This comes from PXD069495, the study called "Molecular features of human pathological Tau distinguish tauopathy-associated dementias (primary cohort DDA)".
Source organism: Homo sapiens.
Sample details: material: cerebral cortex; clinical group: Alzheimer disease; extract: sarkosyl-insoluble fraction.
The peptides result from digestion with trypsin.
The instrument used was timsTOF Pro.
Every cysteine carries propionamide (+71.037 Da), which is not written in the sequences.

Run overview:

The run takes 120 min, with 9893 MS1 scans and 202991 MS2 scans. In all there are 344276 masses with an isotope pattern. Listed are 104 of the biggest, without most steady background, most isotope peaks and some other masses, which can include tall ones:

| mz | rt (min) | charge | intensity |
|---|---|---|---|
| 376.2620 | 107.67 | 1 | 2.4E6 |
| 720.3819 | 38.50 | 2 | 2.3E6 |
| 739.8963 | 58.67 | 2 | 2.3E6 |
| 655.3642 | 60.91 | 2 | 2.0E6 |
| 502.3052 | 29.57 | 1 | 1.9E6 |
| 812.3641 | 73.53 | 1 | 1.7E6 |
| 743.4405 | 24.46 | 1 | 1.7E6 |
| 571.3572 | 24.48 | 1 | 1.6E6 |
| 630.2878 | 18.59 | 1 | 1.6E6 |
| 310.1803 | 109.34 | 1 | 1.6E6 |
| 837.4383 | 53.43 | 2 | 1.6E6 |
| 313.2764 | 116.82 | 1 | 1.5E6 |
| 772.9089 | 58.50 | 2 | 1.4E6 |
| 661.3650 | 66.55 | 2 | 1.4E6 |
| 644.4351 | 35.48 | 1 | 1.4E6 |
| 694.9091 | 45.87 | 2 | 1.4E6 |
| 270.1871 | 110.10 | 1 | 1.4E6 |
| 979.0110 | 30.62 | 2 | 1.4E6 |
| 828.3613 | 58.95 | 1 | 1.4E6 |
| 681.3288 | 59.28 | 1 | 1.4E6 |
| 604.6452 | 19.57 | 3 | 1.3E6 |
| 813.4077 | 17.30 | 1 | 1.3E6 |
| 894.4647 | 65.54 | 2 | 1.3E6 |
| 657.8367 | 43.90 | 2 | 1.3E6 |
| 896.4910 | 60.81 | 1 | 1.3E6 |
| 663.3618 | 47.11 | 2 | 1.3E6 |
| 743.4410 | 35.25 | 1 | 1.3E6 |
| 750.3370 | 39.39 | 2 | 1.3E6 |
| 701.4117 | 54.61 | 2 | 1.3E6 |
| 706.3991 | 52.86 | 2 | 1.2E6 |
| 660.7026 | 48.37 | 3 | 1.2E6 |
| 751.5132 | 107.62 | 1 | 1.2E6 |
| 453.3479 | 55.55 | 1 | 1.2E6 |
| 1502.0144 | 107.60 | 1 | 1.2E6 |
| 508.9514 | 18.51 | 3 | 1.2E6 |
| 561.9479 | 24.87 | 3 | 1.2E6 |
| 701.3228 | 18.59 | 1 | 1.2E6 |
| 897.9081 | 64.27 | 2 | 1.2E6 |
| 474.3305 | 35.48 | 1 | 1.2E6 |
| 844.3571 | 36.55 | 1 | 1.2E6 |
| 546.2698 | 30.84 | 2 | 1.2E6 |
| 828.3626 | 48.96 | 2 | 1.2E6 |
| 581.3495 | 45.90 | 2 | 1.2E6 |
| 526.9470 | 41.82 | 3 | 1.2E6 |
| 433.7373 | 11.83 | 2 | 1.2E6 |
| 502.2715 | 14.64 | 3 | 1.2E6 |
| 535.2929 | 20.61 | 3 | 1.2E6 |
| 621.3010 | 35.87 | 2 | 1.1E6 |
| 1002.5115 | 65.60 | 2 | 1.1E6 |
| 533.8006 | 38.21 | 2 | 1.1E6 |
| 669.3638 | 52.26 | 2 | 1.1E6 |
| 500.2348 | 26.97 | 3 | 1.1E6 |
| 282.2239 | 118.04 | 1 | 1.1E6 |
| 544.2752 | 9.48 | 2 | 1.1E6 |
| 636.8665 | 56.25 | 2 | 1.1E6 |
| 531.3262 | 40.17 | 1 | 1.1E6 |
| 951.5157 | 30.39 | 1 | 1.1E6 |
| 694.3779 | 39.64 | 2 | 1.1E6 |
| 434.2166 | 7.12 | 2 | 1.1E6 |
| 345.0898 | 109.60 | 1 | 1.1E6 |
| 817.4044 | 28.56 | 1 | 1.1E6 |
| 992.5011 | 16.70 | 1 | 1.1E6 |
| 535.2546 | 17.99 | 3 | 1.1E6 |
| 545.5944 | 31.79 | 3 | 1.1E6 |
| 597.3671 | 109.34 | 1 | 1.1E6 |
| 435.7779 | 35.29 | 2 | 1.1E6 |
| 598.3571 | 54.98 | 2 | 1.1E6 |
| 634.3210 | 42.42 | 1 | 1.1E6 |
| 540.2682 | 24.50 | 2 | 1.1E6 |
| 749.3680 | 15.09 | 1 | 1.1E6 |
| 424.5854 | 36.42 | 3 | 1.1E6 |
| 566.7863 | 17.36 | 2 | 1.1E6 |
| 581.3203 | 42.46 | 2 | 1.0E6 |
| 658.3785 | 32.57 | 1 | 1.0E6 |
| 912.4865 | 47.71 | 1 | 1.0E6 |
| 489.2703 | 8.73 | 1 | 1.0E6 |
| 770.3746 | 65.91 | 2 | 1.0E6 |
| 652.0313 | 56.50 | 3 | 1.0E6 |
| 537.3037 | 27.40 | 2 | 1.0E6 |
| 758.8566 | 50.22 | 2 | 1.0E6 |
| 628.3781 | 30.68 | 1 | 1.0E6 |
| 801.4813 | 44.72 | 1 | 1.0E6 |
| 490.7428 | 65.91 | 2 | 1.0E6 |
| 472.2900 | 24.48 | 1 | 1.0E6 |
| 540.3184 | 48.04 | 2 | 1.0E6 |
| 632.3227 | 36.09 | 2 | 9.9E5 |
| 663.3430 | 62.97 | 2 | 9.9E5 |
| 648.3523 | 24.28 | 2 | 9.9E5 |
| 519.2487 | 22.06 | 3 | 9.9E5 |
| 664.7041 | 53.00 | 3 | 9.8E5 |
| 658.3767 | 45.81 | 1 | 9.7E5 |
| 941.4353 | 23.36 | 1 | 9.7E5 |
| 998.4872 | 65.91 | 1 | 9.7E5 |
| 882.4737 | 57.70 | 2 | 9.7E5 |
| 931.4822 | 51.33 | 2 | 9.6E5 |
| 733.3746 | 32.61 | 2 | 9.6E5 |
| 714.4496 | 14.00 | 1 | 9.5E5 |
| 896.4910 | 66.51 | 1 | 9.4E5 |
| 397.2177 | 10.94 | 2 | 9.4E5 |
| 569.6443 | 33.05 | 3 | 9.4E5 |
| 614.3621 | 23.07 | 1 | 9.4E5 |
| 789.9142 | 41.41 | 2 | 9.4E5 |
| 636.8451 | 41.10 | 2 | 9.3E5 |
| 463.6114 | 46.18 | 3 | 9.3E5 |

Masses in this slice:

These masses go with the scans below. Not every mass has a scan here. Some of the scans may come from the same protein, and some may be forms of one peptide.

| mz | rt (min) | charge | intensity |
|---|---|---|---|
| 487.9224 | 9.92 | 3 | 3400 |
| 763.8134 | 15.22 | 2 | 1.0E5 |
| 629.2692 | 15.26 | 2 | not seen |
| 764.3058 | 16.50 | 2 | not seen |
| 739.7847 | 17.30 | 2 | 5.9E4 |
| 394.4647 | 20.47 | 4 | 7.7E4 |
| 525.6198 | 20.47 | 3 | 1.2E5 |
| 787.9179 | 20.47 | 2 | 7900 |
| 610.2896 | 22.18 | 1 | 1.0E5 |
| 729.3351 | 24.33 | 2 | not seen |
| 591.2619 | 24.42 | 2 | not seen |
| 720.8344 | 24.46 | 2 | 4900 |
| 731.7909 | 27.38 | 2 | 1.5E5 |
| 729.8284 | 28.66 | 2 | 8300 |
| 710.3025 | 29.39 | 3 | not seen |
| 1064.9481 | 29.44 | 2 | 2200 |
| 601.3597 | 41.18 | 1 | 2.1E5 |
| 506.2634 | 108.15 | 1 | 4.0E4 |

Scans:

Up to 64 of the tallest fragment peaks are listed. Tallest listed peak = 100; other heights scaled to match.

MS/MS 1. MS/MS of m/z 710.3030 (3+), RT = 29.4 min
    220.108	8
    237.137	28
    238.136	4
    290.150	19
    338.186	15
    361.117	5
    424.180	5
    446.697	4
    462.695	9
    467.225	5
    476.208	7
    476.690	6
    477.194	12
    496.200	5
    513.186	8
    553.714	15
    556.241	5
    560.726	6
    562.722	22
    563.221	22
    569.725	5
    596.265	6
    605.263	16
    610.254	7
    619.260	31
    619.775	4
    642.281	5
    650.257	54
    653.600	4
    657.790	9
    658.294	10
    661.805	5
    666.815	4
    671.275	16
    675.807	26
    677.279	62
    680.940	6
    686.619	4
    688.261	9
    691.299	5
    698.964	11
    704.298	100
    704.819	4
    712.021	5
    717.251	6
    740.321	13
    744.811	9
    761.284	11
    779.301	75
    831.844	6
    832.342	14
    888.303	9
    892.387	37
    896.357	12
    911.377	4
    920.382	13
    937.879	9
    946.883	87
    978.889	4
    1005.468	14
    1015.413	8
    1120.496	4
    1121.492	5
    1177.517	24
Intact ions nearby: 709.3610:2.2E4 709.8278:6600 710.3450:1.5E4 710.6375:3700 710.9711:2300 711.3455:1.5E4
Ion assignments: 290.150 = y2 +DR; 476.208 = y4 +AD; 650.257 = y5 +C; 779.301 = y6 +E; 892.387 = y7 +L; 446.697 = y7++; 1005.468 = y8 +L; 1120.496 = y9 +D; 1177.517 = y10 +G; 657.790 = y11++ +H; 744.811 = y12++ +C; 831.844 = y13++ +C; 896.357 = y14++ +E; 946.883 = y15++ +T; 1015.413 = y16++ +H; 677.279 = y16+++; 237.137 = b2 +VH; 338.186 = b3 +T; 467.225 = b4 +E; 476.690 = b7++ +CCH; 562.722 = b9++ +GD; 619.260 = b10++ +L; 675.807 = b11++ +L; 740.321 = b12++ +E; 920.382 = b15++ +CAD; 761.284 = y6-H2O; 937.879 = y15-H2O++; 496.200 = b8-H2O++; 553.714 = b9-H2O++; 610.254 = b10-H2O++; 911.377 = b15-H2O++; 704.298 = prec-H2O+++; 361.117 = internal CAD; 563.221 = b9++ isotope; 658.294 = y11++ isotope; 1121.492 = y9 isotope
Sequence: VHTECCHGDLLECADDR (prob. 99%)
Source protein: Albumin (ALB, P02768)

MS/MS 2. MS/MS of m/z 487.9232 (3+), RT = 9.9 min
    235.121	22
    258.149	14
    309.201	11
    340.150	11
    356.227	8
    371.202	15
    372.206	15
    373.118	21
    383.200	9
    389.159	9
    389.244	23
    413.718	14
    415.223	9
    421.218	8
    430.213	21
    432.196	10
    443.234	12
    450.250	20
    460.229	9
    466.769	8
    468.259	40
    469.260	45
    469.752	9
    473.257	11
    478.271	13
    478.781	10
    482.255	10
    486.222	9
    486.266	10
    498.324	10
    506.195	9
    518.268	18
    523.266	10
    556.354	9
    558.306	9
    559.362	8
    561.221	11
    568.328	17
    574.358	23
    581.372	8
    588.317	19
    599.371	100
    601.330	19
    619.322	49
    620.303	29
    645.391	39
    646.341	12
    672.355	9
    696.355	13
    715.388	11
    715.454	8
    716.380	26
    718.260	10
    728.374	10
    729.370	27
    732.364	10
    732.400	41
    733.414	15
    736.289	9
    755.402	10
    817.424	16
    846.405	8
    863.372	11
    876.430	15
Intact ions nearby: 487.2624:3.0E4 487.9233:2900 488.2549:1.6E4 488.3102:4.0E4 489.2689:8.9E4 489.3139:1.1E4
Ion assignments: none
Sequence: none found

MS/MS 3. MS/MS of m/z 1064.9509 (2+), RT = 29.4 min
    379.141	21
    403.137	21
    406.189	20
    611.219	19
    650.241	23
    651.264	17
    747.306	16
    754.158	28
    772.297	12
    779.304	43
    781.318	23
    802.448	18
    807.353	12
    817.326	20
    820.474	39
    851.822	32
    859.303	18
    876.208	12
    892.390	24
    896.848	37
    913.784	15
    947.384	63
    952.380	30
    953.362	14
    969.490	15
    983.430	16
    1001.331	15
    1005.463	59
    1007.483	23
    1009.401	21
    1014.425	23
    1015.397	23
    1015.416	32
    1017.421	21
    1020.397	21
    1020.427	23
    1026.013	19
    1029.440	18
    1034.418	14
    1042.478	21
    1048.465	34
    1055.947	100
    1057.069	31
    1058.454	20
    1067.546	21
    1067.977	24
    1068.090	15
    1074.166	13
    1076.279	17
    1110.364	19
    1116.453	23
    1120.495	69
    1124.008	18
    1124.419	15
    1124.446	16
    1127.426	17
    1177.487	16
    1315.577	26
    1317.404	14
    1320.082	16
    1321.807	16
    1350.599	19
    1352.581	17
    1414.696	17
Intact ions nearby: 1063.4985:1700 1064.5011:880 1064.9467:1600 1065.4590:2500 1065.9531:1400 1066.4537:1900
Same neutral mass as scan 1, at another charge and at about the same time. Shared peaks include that scan's y6, y7, y8, y9 and y16++.
Ion assignments: 779.304 = y6; 892.390 = y7 +L; 1005.463 = y8 +L; 1120.495 = y9 +D; 1015.416 = y16++; 952.380 = b7; 1009.401 = b8 +G; 1124.419 = b9 +D; 1350.599 = b11 +LL; 1055.947 = prec-H2O++
Sequence: VHTECCHGDLLECADDR (prob. 90%)
Source protein: Albumin (ALB, P02768)

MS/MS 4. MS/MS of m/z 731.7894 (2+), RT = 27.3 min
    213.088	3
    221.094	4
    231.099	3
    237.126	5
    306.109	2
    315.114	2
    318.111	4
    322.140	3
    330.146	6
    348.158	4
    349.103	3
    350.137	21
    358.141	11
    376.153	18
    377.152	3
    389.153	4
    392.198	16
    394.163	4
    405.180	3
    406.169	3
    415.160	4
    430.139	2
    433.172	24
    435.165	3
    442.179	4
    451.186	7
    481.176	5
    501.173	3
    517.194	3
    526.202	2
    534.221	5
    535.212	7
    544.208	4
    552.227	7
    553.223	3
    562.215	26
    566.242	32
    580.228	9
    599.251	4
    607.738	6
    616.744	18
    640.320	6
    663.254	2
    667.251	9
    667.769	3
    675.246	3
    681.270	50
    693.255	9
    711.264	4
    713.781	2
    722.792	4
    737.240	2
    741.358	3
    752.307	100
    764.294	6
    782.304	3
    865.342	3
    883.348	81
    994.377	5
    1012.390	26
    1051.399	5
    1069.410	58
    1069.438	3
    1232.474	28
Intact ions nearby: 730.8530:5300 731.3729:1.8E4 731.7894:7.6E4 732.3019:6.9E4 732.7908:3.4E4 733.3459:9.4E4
Ion assignments: 392.198 = y3 +CAK; 566.242 = y4 +C; 681.270 = y5 +D; 752.307 = y6 +A; 883.348 = y7 +M; 442.179 = y7++; 1012.390 = y8 +E; 1069.410 = y9 +G; 535.212 = y9++; 1232.474 = y10 +Y; 616.744 = y10++; 231.099 = b2 +ET; 394.163 = b3 +Y; 451.186 = b4 +G; 580.228 = b5 +E; 711.264 = b6 +M; 782.304 = b7 +A; 663.254 = y5-H2O; 865.342 = y7-H2O; 994.377 = y8-H2O; 1051.399 = y9-H2O; 526.202 = y9-H2O++; 607.738 = y10-H2O++; 213.088 = b2-H2O; 376.153 = b3-H2O; 433.172 = b4-H2O; 562.215 = b5-H2O; 693.255 = b6-H2O; 764.294 = b7-H2O; 552.227 = a5; 722.792 = prec-H2O++; 221.094 = internal YG; 318.111 = internal GEM; 322.140 = internal TYG; 350.137 = internal YGE; 481.176 = internal YGEM
Sequence: ETYGEMADCCAK (prob. 99%)
Source protein: Albumin (ALB, P02768)

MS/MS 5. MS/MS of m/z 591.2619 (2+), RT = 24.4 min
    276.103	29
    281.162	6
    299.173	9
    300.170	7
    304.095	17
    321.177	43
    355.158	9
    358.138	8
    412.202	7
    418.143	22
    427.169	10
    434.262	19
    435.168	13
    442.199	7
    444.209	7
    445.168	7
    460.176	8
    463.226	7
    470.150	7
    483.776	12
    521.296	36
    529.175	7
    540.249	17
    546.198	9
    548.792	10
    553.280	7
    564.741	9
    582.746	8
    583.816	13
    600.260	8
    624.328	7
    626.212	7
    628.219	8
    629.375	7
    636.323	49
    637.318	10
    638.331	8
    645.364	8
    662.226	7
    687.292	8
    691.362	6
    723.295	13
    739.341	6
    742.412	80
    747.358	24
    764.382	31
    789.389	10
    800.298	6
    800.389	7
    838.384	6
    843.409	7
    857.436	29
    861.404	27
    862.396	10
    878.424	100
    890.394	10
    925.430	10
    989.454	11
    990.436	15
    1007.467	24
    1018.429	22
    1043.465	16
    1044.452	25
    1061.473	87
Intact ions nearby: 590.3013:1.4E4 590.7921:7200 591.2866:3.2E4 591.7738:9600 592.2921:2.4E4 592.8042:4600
Ion assignments: 321.177 = y3 +SSK; 434.262 = y4 +I; 521.296 = y5 +S; 636.323 = y6 +D; 764.382 = y7 +Q; 878.424 = y8 +N; 1007.467 = y9 +E; 304.095 = b2 +CE; 418.143 = b3 +N; 546.198 = b4 +Q; 747.358 = y7-NH3; 861.404 = y8-NH3; 989.454 = y9-H2O; 990.436 = y9-NH3; 529.175 = b4-NH3; 276.103 = a2; 582.746 = prec-NH3++; 358.138 = internal NQD; 444.209 = internal QDSI; 445.168 = internal NQDS
Sequence: CENQDSISSK (prob. 99%)
Source protein: Albumin (ALB, P02768)

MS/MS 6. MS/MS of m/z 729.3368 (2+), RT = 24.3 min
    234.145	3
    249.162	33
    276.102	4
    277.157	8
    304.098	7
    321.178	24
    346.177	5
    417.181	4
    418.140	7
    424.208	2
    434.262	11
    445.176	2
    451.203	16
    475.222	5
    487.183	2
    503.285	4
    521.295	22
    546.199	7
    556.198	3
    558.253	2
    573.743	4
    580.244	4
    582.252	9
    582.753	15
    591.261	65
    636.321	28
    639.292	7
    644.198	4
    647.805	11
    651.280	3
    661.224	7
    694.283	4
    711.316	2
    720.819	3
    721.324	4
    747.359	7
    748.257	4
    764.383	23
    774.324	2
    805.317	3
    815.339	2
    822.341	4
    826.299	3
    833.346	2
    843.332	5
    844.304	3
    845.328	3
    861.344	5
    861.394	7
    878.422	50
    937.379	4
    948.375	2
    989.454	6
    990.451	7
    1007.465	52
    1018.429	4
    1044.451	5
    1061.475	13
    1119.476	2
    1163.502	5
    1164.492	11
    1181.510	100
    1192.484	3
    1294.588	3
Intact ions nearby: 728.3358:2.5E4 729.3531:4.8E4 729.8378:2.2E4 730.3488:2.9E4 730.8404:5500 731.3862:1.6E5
Relative to scan 5, the neutral mass is about 276.15 Da heavier. Shared peaks include that scan's y3, y4, y5, y6, y7, y8 and y9. Shifted by that mass: that scan's b2 to 580.244 (b4 here), b3 to 694.283 (b5 here), b4 to 822.341 (b6 here).
Ion assignments: 234.145 = y2 +SK; 321.178 = y3 +S; 434.262 = y4 +I; 521.295 = y5 +S; 636.321 = y6 +D; 764.383 = y7 +Q; 878.422 = y8 +N; 1007.465 = y9 +E; 1181.510 = y10 +C; 591.261 = y10++; 1294.588 = y11 +I; 647.805 = y11++; 277.157 = b2 +YI; 451.203 = b3 +C; 580.244 = b4 +E; 694.283 = b5 +N; 822.341 = b6 +Q; 937.379 = b7 +D; 503.285 = y5-H2O; 747.359 = y7-NH3; 861.394 = y8-NH3; 989.454 = y9-H2O; 990.451 = y9-NH3; 1163.502 = y10-H2O; 1164.492 = y10-NH3; 582.252 = y10-H2O++; 582.753 = y10-NH3++; 639.292 = y11-NH3++; 805.317 = b6-NH3; 1119.476 = b9-H2O; 249.162 = a2; 720.819 = prec-NH3++; 276.102 = internal CE-CO; 304.098 = internal CE; 417.181 = internal ICE; 418.140 = internal CEN; 487.183 = internal ENQD; 546.199 = internal CENQ; 721.324 = prec-NH3++ isotope
Sequence: YICENQDSISSK (prob. 99%)
Source protein: Albumin (ALB, P02768)

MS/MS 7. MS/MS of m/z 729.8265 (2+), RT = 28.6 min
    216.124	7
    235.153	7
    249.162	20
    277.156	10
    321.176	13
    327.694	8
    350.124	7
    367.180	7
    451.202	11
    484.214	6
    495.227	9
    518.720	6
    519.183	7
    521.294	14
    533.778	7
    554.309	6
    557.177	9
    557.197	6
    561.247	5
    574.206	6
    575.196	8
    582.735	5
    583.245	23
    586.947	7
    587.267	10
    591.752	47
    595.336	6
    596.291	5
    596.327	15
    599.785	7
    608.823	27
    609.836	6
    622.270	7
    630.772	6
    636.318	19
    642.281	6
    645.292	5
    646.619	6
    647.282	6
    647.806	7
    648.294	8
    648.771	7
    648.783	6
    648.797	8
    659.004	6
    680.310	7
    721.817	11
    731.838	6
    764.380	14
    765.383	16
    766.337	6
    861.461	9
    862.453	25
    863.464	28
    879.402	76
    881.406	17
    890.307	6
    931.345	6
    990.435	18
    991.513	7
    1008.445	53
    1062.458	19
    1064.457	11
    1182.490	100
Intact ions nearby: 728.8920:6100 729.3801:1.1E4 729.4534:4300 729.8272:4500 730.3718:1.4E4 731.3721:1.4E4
Relative to scan 6, this peptide measures about 0.98 Da heavier. The peaks in common include that scan's b2, b3, y3, y5, y6 and y7. Shifted by that mass, divided by the ion's charge: that scan's y8 to 879.402, y9 to 1008.445, y10 to 1182.490, y10++ to 591.752, y11++ to 648.294.
Ion assignments: 321.176 = y3 +SSK; 521.294 = y5 +SI; 636.318 = y6 +D; 764.380 = y7 +Q; 879.402 = y8 +N[+0.9840]; 1008.445 = y9 +E; 1182.490 = y10 +C; 591.752 = y10++; 648.294 = y11++ +I; 277.156 = b2 +YI; 451.202 = b3 +C; 990.435 = y9-H2O; 582.735 = y10-H2O++; 583.245 = y10-NH3++; 249.162 = a2; 648.797 = y11++ isotope
Sequence: YICEN[+0.9840]QDSISSK (prob. 98%)
Source protein: Albumin (ALB, P02768)

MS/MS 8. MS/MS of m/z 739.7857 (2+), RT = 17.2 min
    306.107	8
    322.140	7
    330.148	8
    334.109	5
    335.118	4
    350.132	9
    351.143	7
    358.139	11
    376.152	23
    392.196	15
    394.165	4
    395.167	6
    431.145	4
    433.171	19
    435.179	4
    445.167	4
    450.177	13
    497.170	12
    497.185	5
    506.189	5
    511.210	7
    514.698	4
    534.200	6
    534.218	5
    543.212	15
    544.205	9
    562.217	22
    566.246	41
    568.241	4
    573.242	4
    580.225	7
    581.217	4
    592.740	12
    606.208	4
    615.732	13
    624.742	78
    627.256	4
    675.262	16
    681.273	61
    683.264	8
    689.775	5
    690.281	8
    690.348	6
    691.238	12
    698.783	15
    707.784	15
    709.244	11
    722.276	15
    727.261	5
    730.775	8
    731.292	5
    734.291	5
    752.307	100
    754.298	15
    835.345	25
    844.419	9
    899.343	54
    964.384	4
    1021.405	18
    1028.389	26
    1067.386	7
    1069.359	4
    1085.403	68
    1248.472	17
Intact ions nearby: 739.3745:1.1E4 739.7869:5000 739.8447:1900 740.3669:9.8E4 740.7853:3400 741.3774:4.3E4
Relative to scan 4, this peptide measures about 15.99 Da heavier. Shared peaks include scan 4's b3, b5, y3, y4, y5 and y6. Shifted by that mass, divided by the ion's charge: that scan's b6 to 727.261, y7 to 899.343, y7++ to 450.177, y8 to 1028.389, y9 to 1085.403.
Ion assignments: 392.196 = y3 +CAK; 566.246 = y4 +C; 681.273 = y5 +D; 752.307 = y6 +A; 899.343 = y7 +M[+15.9949]; 450.177 = y7++; 1028.389 = y8 +E; 514.698 = y8++; 1085.403 = y9 +G; 543.212 = y9++; 1248.472 = y10 +Y; 624.742 = y10++; 675.262 = y11++ +T; 394.165 = b3 +ETY; 580.225 = b5 +GE; 727.261 = b6 +M[+15.9949]; 734.291 = y6-H2O; 835.345 = y7-CH4SO; 964.384 = y8-CH4SO; 506.189 = y8-NH3++; 1021.405 = y9-CH4SO; 1067.386 = y9-H2O; 511.210 = y9-CH4SO++; 534.200 = y9-H2O++; 592.740 = y10-CH4SO++; 615.732 = y10-H2O++; 376.152 = b3-H2O; 433.171 = b4-H2O; 562.217 = b5-H2O; 709.244 = b6-H2O; 1069.359 = b9-H2O; 707.784 = prec-CH4SO++; 730.775 = prec-H2O++; 322.140 = internal TYG; 334.109 = internal GEM[+15.9949]; 497.170 = internal YGEM[+15.9949]
Sequence: ETYGEM[+15.9949]ADCCAK (prob. 99%)
Source protein: Albumin (ALB, P02768)

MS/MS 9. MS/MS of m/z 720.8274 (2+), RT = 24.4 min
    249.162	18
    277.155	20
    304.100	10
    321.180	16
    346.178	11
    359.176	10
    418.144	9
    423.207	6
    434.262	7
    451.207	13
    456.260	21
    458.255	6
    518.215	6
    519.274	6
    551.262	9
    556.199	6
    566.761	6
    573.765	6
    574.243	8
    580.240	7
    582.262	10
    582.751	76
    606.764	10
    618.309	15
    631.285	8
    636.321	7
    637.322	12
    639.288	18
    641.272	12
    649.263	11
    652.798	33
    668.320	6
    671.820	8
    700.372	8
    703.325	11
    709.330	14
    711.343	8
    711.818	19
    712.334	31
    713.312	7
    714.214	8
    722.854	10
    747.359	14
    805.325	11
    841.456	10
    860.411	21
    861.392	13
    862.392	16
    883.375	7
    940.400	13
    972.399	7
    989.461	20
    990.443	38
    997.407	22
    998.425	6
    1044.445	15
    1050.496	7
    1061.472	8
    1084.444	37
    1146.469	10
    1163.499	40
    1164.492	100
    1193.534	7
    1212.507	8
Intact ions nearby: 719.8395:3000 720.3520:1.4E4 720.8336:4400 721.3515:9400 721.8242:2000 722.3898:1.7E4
Ion assignments: 321.180 = y3 +SSK; 434.262 = y4 +I; 636.321 = y6 +DS; 747.359 = y7 +Q[-17.0265]; 861.392 = y8 +N; 990.443 = y9 +E; 1164.492 = y10 +C; 582.751 = y10++; 639.288 = y11++ +I; 277.155 = b2 +YI; 451.207 = b3 +C; 580.240 = b4 +E; 805.325 = b6 +NQ[-17.0265]; 618.309 = y6-H2O; 1146.469 = y10-H2O; 574.243 = y10-NH3++; 249.162 = a2; 423.207 = a3; 711.818 = prec-H2O++; 304.100 = internal CE; 418.144 = internal CEN
Sequence: YICENQ[-17.0265]DSISSK (prob. 45%); or YICEN[-17.0265]QDSISSK (prob. 30%)
Localization is not certain.
Source protein: Albumin (ALB, P02768), if the peptide is right

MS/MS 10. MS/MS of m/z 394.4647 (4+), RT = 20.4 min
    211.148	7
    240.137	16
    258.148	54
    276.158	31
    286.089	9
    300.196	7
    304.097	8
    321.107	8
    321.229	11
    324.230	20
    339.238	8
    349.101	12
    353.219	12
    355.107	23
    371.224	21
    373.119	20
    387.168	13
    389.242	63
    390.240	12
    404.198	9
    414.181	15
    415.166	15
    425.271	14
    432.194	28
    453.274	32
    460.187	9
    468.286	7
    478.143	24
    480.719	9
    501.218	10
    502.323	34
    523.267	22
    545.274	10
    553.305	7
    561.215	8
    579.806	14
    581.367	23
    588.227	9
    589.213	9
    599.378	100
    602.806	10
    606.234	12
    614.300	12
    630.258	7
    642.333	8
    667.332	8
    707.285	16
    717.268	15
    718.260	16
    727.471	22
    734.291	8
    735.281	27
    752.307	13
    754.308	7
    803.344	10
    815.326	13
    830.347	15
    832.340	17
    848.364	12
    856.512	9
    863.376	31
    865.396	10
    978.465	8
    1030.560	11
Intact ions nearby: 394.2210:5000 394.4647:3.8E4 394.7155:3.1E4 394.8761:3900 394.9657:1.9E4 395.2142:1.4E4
Ion assignments: 276.158 = y2 +EK; 389.242 = y3 +L; 502.323 = y4 +L; 599.378 = y5 +P; 300.196 = y5++; 727.471 = y6 +K; 856.512 = y7 +E; 1030.560 = y8 +C; 602.806 = y9++ +C; 667.332 = y10++ +E; 371.224 = b3 +LKE; 545.274 = b4 +C; 848.364 = b6 +CE; 258.148 = y2-H2O; 581.367 = y5-H2O; 353.219 = b3-H2O; 830.347 = b6-H2O; 304.097 = internal EC; 321.107 = internal CC-CO; 324.230 = internal PLL; 339.238 = internal KPL; 349.101 = internal CC; 414.181 = internal KEC-H2O; 432.194 = internal KEC; 453.274 = internal PLLE; 478.143 = internal ECC; 606.234 = internal KECC
Sequence: LKECCEKPLLEK (prob. 99%)
Source protein: Albumin (ALB, P02768)

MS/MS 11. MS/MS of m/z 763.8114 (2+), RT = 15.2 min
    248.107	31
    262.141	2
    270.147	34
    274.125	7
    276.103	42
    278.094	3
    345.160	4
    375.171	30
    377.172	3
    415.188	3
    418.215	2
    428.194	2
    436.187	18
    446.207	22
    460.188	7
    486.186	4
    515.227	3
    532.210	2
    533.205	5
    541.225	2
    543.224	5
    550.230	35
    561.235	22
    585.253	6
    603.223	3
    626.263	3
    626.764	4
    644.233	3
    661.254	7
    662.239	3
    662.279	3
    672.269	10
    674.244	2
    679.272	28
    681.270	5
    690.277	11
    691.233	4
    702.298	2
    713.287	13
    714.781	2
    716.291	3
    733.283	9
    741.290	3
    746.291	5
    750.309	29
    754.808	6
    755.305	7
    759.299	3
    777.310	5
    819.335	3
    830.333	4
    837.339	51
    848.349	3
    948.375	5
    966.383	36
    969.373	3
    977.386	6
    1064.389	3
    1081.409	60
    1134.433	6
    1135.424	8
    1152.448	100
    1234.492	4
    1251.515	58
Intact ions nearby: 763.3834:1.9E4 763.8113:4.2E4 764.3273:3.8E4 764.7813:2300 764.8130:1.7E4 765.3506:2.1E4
Ion assignments: 262.141 = y2 +DK; 436.187 = y3 +C; 550.230 = y4 +N; 679.272 = y5 +E; 750.309 = y6 +A; 837.339 = y7 +S; 966.383 = y8 +E; 1081.409 = y9 +D; 1152.448 = y10 +A; 1251.515 = y11 +V; 626.263 = y11++; 713.287 = y12++ +C; 276.103 = b2 +TC; 375.171 = b3 +V; 446.207 = b4 +A; 561.235 = b5 +D; 690.277 = b6 +E; 777.310 = b7 +S; 848.349 = b8 +A; 977.386 = b9 +E; 533.205 = y4-NH3; 733.283 = y6-NH3; 819.335 = y7-H2O; 948.375 = y8-H2O; 1064.389 = y9-NH3; 1134.433 = y10-H2O; 1135.424 = y10-NH3; 1234.492 = y11-NH3; 428.194 = b4-H2O; 543.224 = b5-H2O; 672.269 = b6-H2O; 759.299 = b7-H2O; 830.333 = b8-H2O; 248.107 = a2; 418.215 = a4; 662.279 = a6; 754.808 = prec-H2O++; 274.125 = internal CV; 345.160 = internal CVA; 460.188 = internal CVAD; 626.764 = y11++ isotope; 755.305 = prec-H2O++ isotope
Sequence: TCVADESAENCDK (prob. 99%)
Source protein: Albumin (ALB, P02768)

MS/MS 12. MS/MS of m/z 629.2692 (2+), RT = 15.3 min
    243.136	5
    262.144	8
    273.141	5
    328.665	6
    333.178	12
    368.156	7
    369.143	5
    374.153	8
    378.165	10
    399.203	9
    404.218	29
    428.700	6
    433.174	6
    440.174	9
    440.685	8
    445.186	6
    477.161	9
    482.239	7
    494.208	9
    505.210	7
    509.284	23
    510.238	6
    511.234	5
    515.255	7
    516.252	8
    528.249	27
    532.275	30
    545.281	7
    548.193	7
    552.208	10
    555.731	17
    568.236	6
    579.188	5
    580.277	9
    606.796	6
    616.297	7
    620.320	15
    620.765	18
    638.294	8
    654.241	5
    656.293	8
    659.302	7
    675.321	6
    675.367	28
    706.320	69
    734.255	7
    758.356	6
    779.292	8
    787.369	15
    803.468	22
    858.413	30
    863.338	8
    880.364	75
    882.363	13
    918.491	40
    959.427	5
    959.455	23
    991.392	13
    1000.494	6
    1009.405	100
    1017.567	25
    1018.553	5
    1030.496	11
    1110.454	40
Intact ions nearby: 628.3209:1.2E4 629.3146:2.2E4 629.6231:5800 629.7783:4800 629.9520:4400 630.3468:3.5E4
Ion assignments: 262.144 = y2 +DK; 333.178 = y3 +A; 404.218 = y4 +A; 532.275 = y5 +Q; 706.320 = y6 +C; 880.364 = y7 +C; 440.685 = y7++; 1009.405 = y8 +E; 505.210 = y8++; 1110.454 = y9 +T; 555.731 = y9++; 378.165 = b3 +FTE; 552.208 = b4 +C; 515.255 = y5-NH3; 863.338 = y7-NH3; 991.392 = y8-H2O; 620.765 = prec-NH3++; 445.186 = internal CQAA; 477.161 = internal CCQ; 548.193 = internal CCQA; 579.188 = internal TECC
Sequence: FTECCQAADK (prob. 99%)
Source protein: Albumin (ALB, P02768)

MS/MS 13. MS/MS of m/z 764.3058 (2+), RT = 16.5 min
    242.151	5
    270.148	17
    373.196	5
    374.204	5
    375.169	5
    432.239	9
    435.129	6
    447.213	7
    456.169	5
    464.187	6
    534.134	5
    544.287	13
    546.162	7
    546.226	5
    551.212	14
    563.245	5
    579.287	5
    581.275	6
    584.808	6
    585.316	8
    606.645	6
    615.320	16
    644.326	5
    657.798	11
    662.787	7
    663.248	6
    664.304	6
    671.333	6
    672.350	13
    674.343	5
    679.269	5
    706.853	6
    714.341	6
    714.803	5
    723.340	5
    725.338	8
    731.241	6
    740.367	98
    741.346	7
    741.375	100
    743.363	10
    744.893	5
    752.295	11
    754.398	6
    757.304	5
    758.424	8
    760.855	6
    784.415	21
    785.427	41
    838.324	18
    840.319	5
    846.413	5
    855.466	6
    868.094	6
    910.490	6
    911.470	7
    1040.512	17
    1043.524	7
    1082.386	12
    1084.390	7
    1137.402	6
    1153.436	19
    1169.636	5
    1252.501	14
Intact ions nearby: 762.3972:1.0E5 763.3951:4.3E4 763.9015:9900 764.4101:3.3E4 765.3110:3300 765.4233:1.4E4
Compared with scan 11, this peptide measures about 0.99 Da heavier. Recurring here: scan 11's b3. Moved by the same mass: that scan's y4 to 551.212, y7 to 838.324, y9 to 1082.386, y10 to 1153.436, y11 to 1252.501.
Ion assignments: 551.212 = y4; 838.324 = y7 +SAE; 1082.386 = y9 +DE; 1153.436 = y10 +A; 1252.501 = y11 +V; 375.169 = b3 +TCV
Sequence: TCVADESAEN[+0.9840]CDK (prob. 80%)
Source protein: Albumin (ALB, P02768), if the peptide is right

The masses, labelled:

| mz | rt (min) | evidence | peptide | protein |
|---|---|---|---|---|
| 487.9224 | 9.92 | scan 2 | unknown | - |
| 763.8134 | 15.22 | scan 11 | TCVADESAENCDK | ALB |
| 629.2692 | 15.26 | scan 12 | FTECCQAADK | ALB |
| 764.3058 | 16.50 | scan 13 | TCVADESAEN[+0.9840]CDK (uncertain) | ALB, if the peptide is right |
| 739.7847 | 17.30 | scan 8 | ETYGEM[+15.9949]ADCCAK | ALB |
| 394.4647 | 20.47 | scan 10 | LKECCEKPLLEK | ALB |
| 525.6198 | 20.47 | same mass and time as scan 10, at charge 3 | LKECCEKPLLEK | ALB |
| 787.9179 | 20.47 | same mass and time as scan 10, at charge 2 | LKECCEKPLLEK | ALB |
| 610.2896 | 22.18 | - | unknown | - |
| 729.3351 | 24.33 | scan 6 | YICENQDSISSK | ALB |
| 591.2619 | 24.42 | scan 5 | CENQDSISSK | ALB |
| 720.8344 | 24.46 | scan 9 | YICENQ[-17.0265]DSISSK (only a guess) | ALB, if the peptide is right |
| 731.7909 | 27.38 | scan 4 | ETYGEMADCCAK | ALB |
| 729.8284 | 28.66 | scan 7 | YICEN[+0.9840]QDSISSK | ALB |
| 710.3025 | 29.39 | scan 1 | VHTECCHGDLLECADDR | ALB |
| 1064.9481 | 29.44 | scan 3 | VHTECCHGDLLECADDR | ALB |
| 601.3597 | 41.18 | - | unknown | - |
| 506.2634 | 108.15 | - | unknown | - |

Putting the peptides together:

- Scans 1, 3, 4, 5, 6, 7, 8, 10, 11 and 12: 7 peptides of Albumin (ALB, P02768). These scans cover residues 76-88, 106-117, 189-198, 265-281 and 287-310 of its 609 residues. Scans 9 and 13 may belong here too.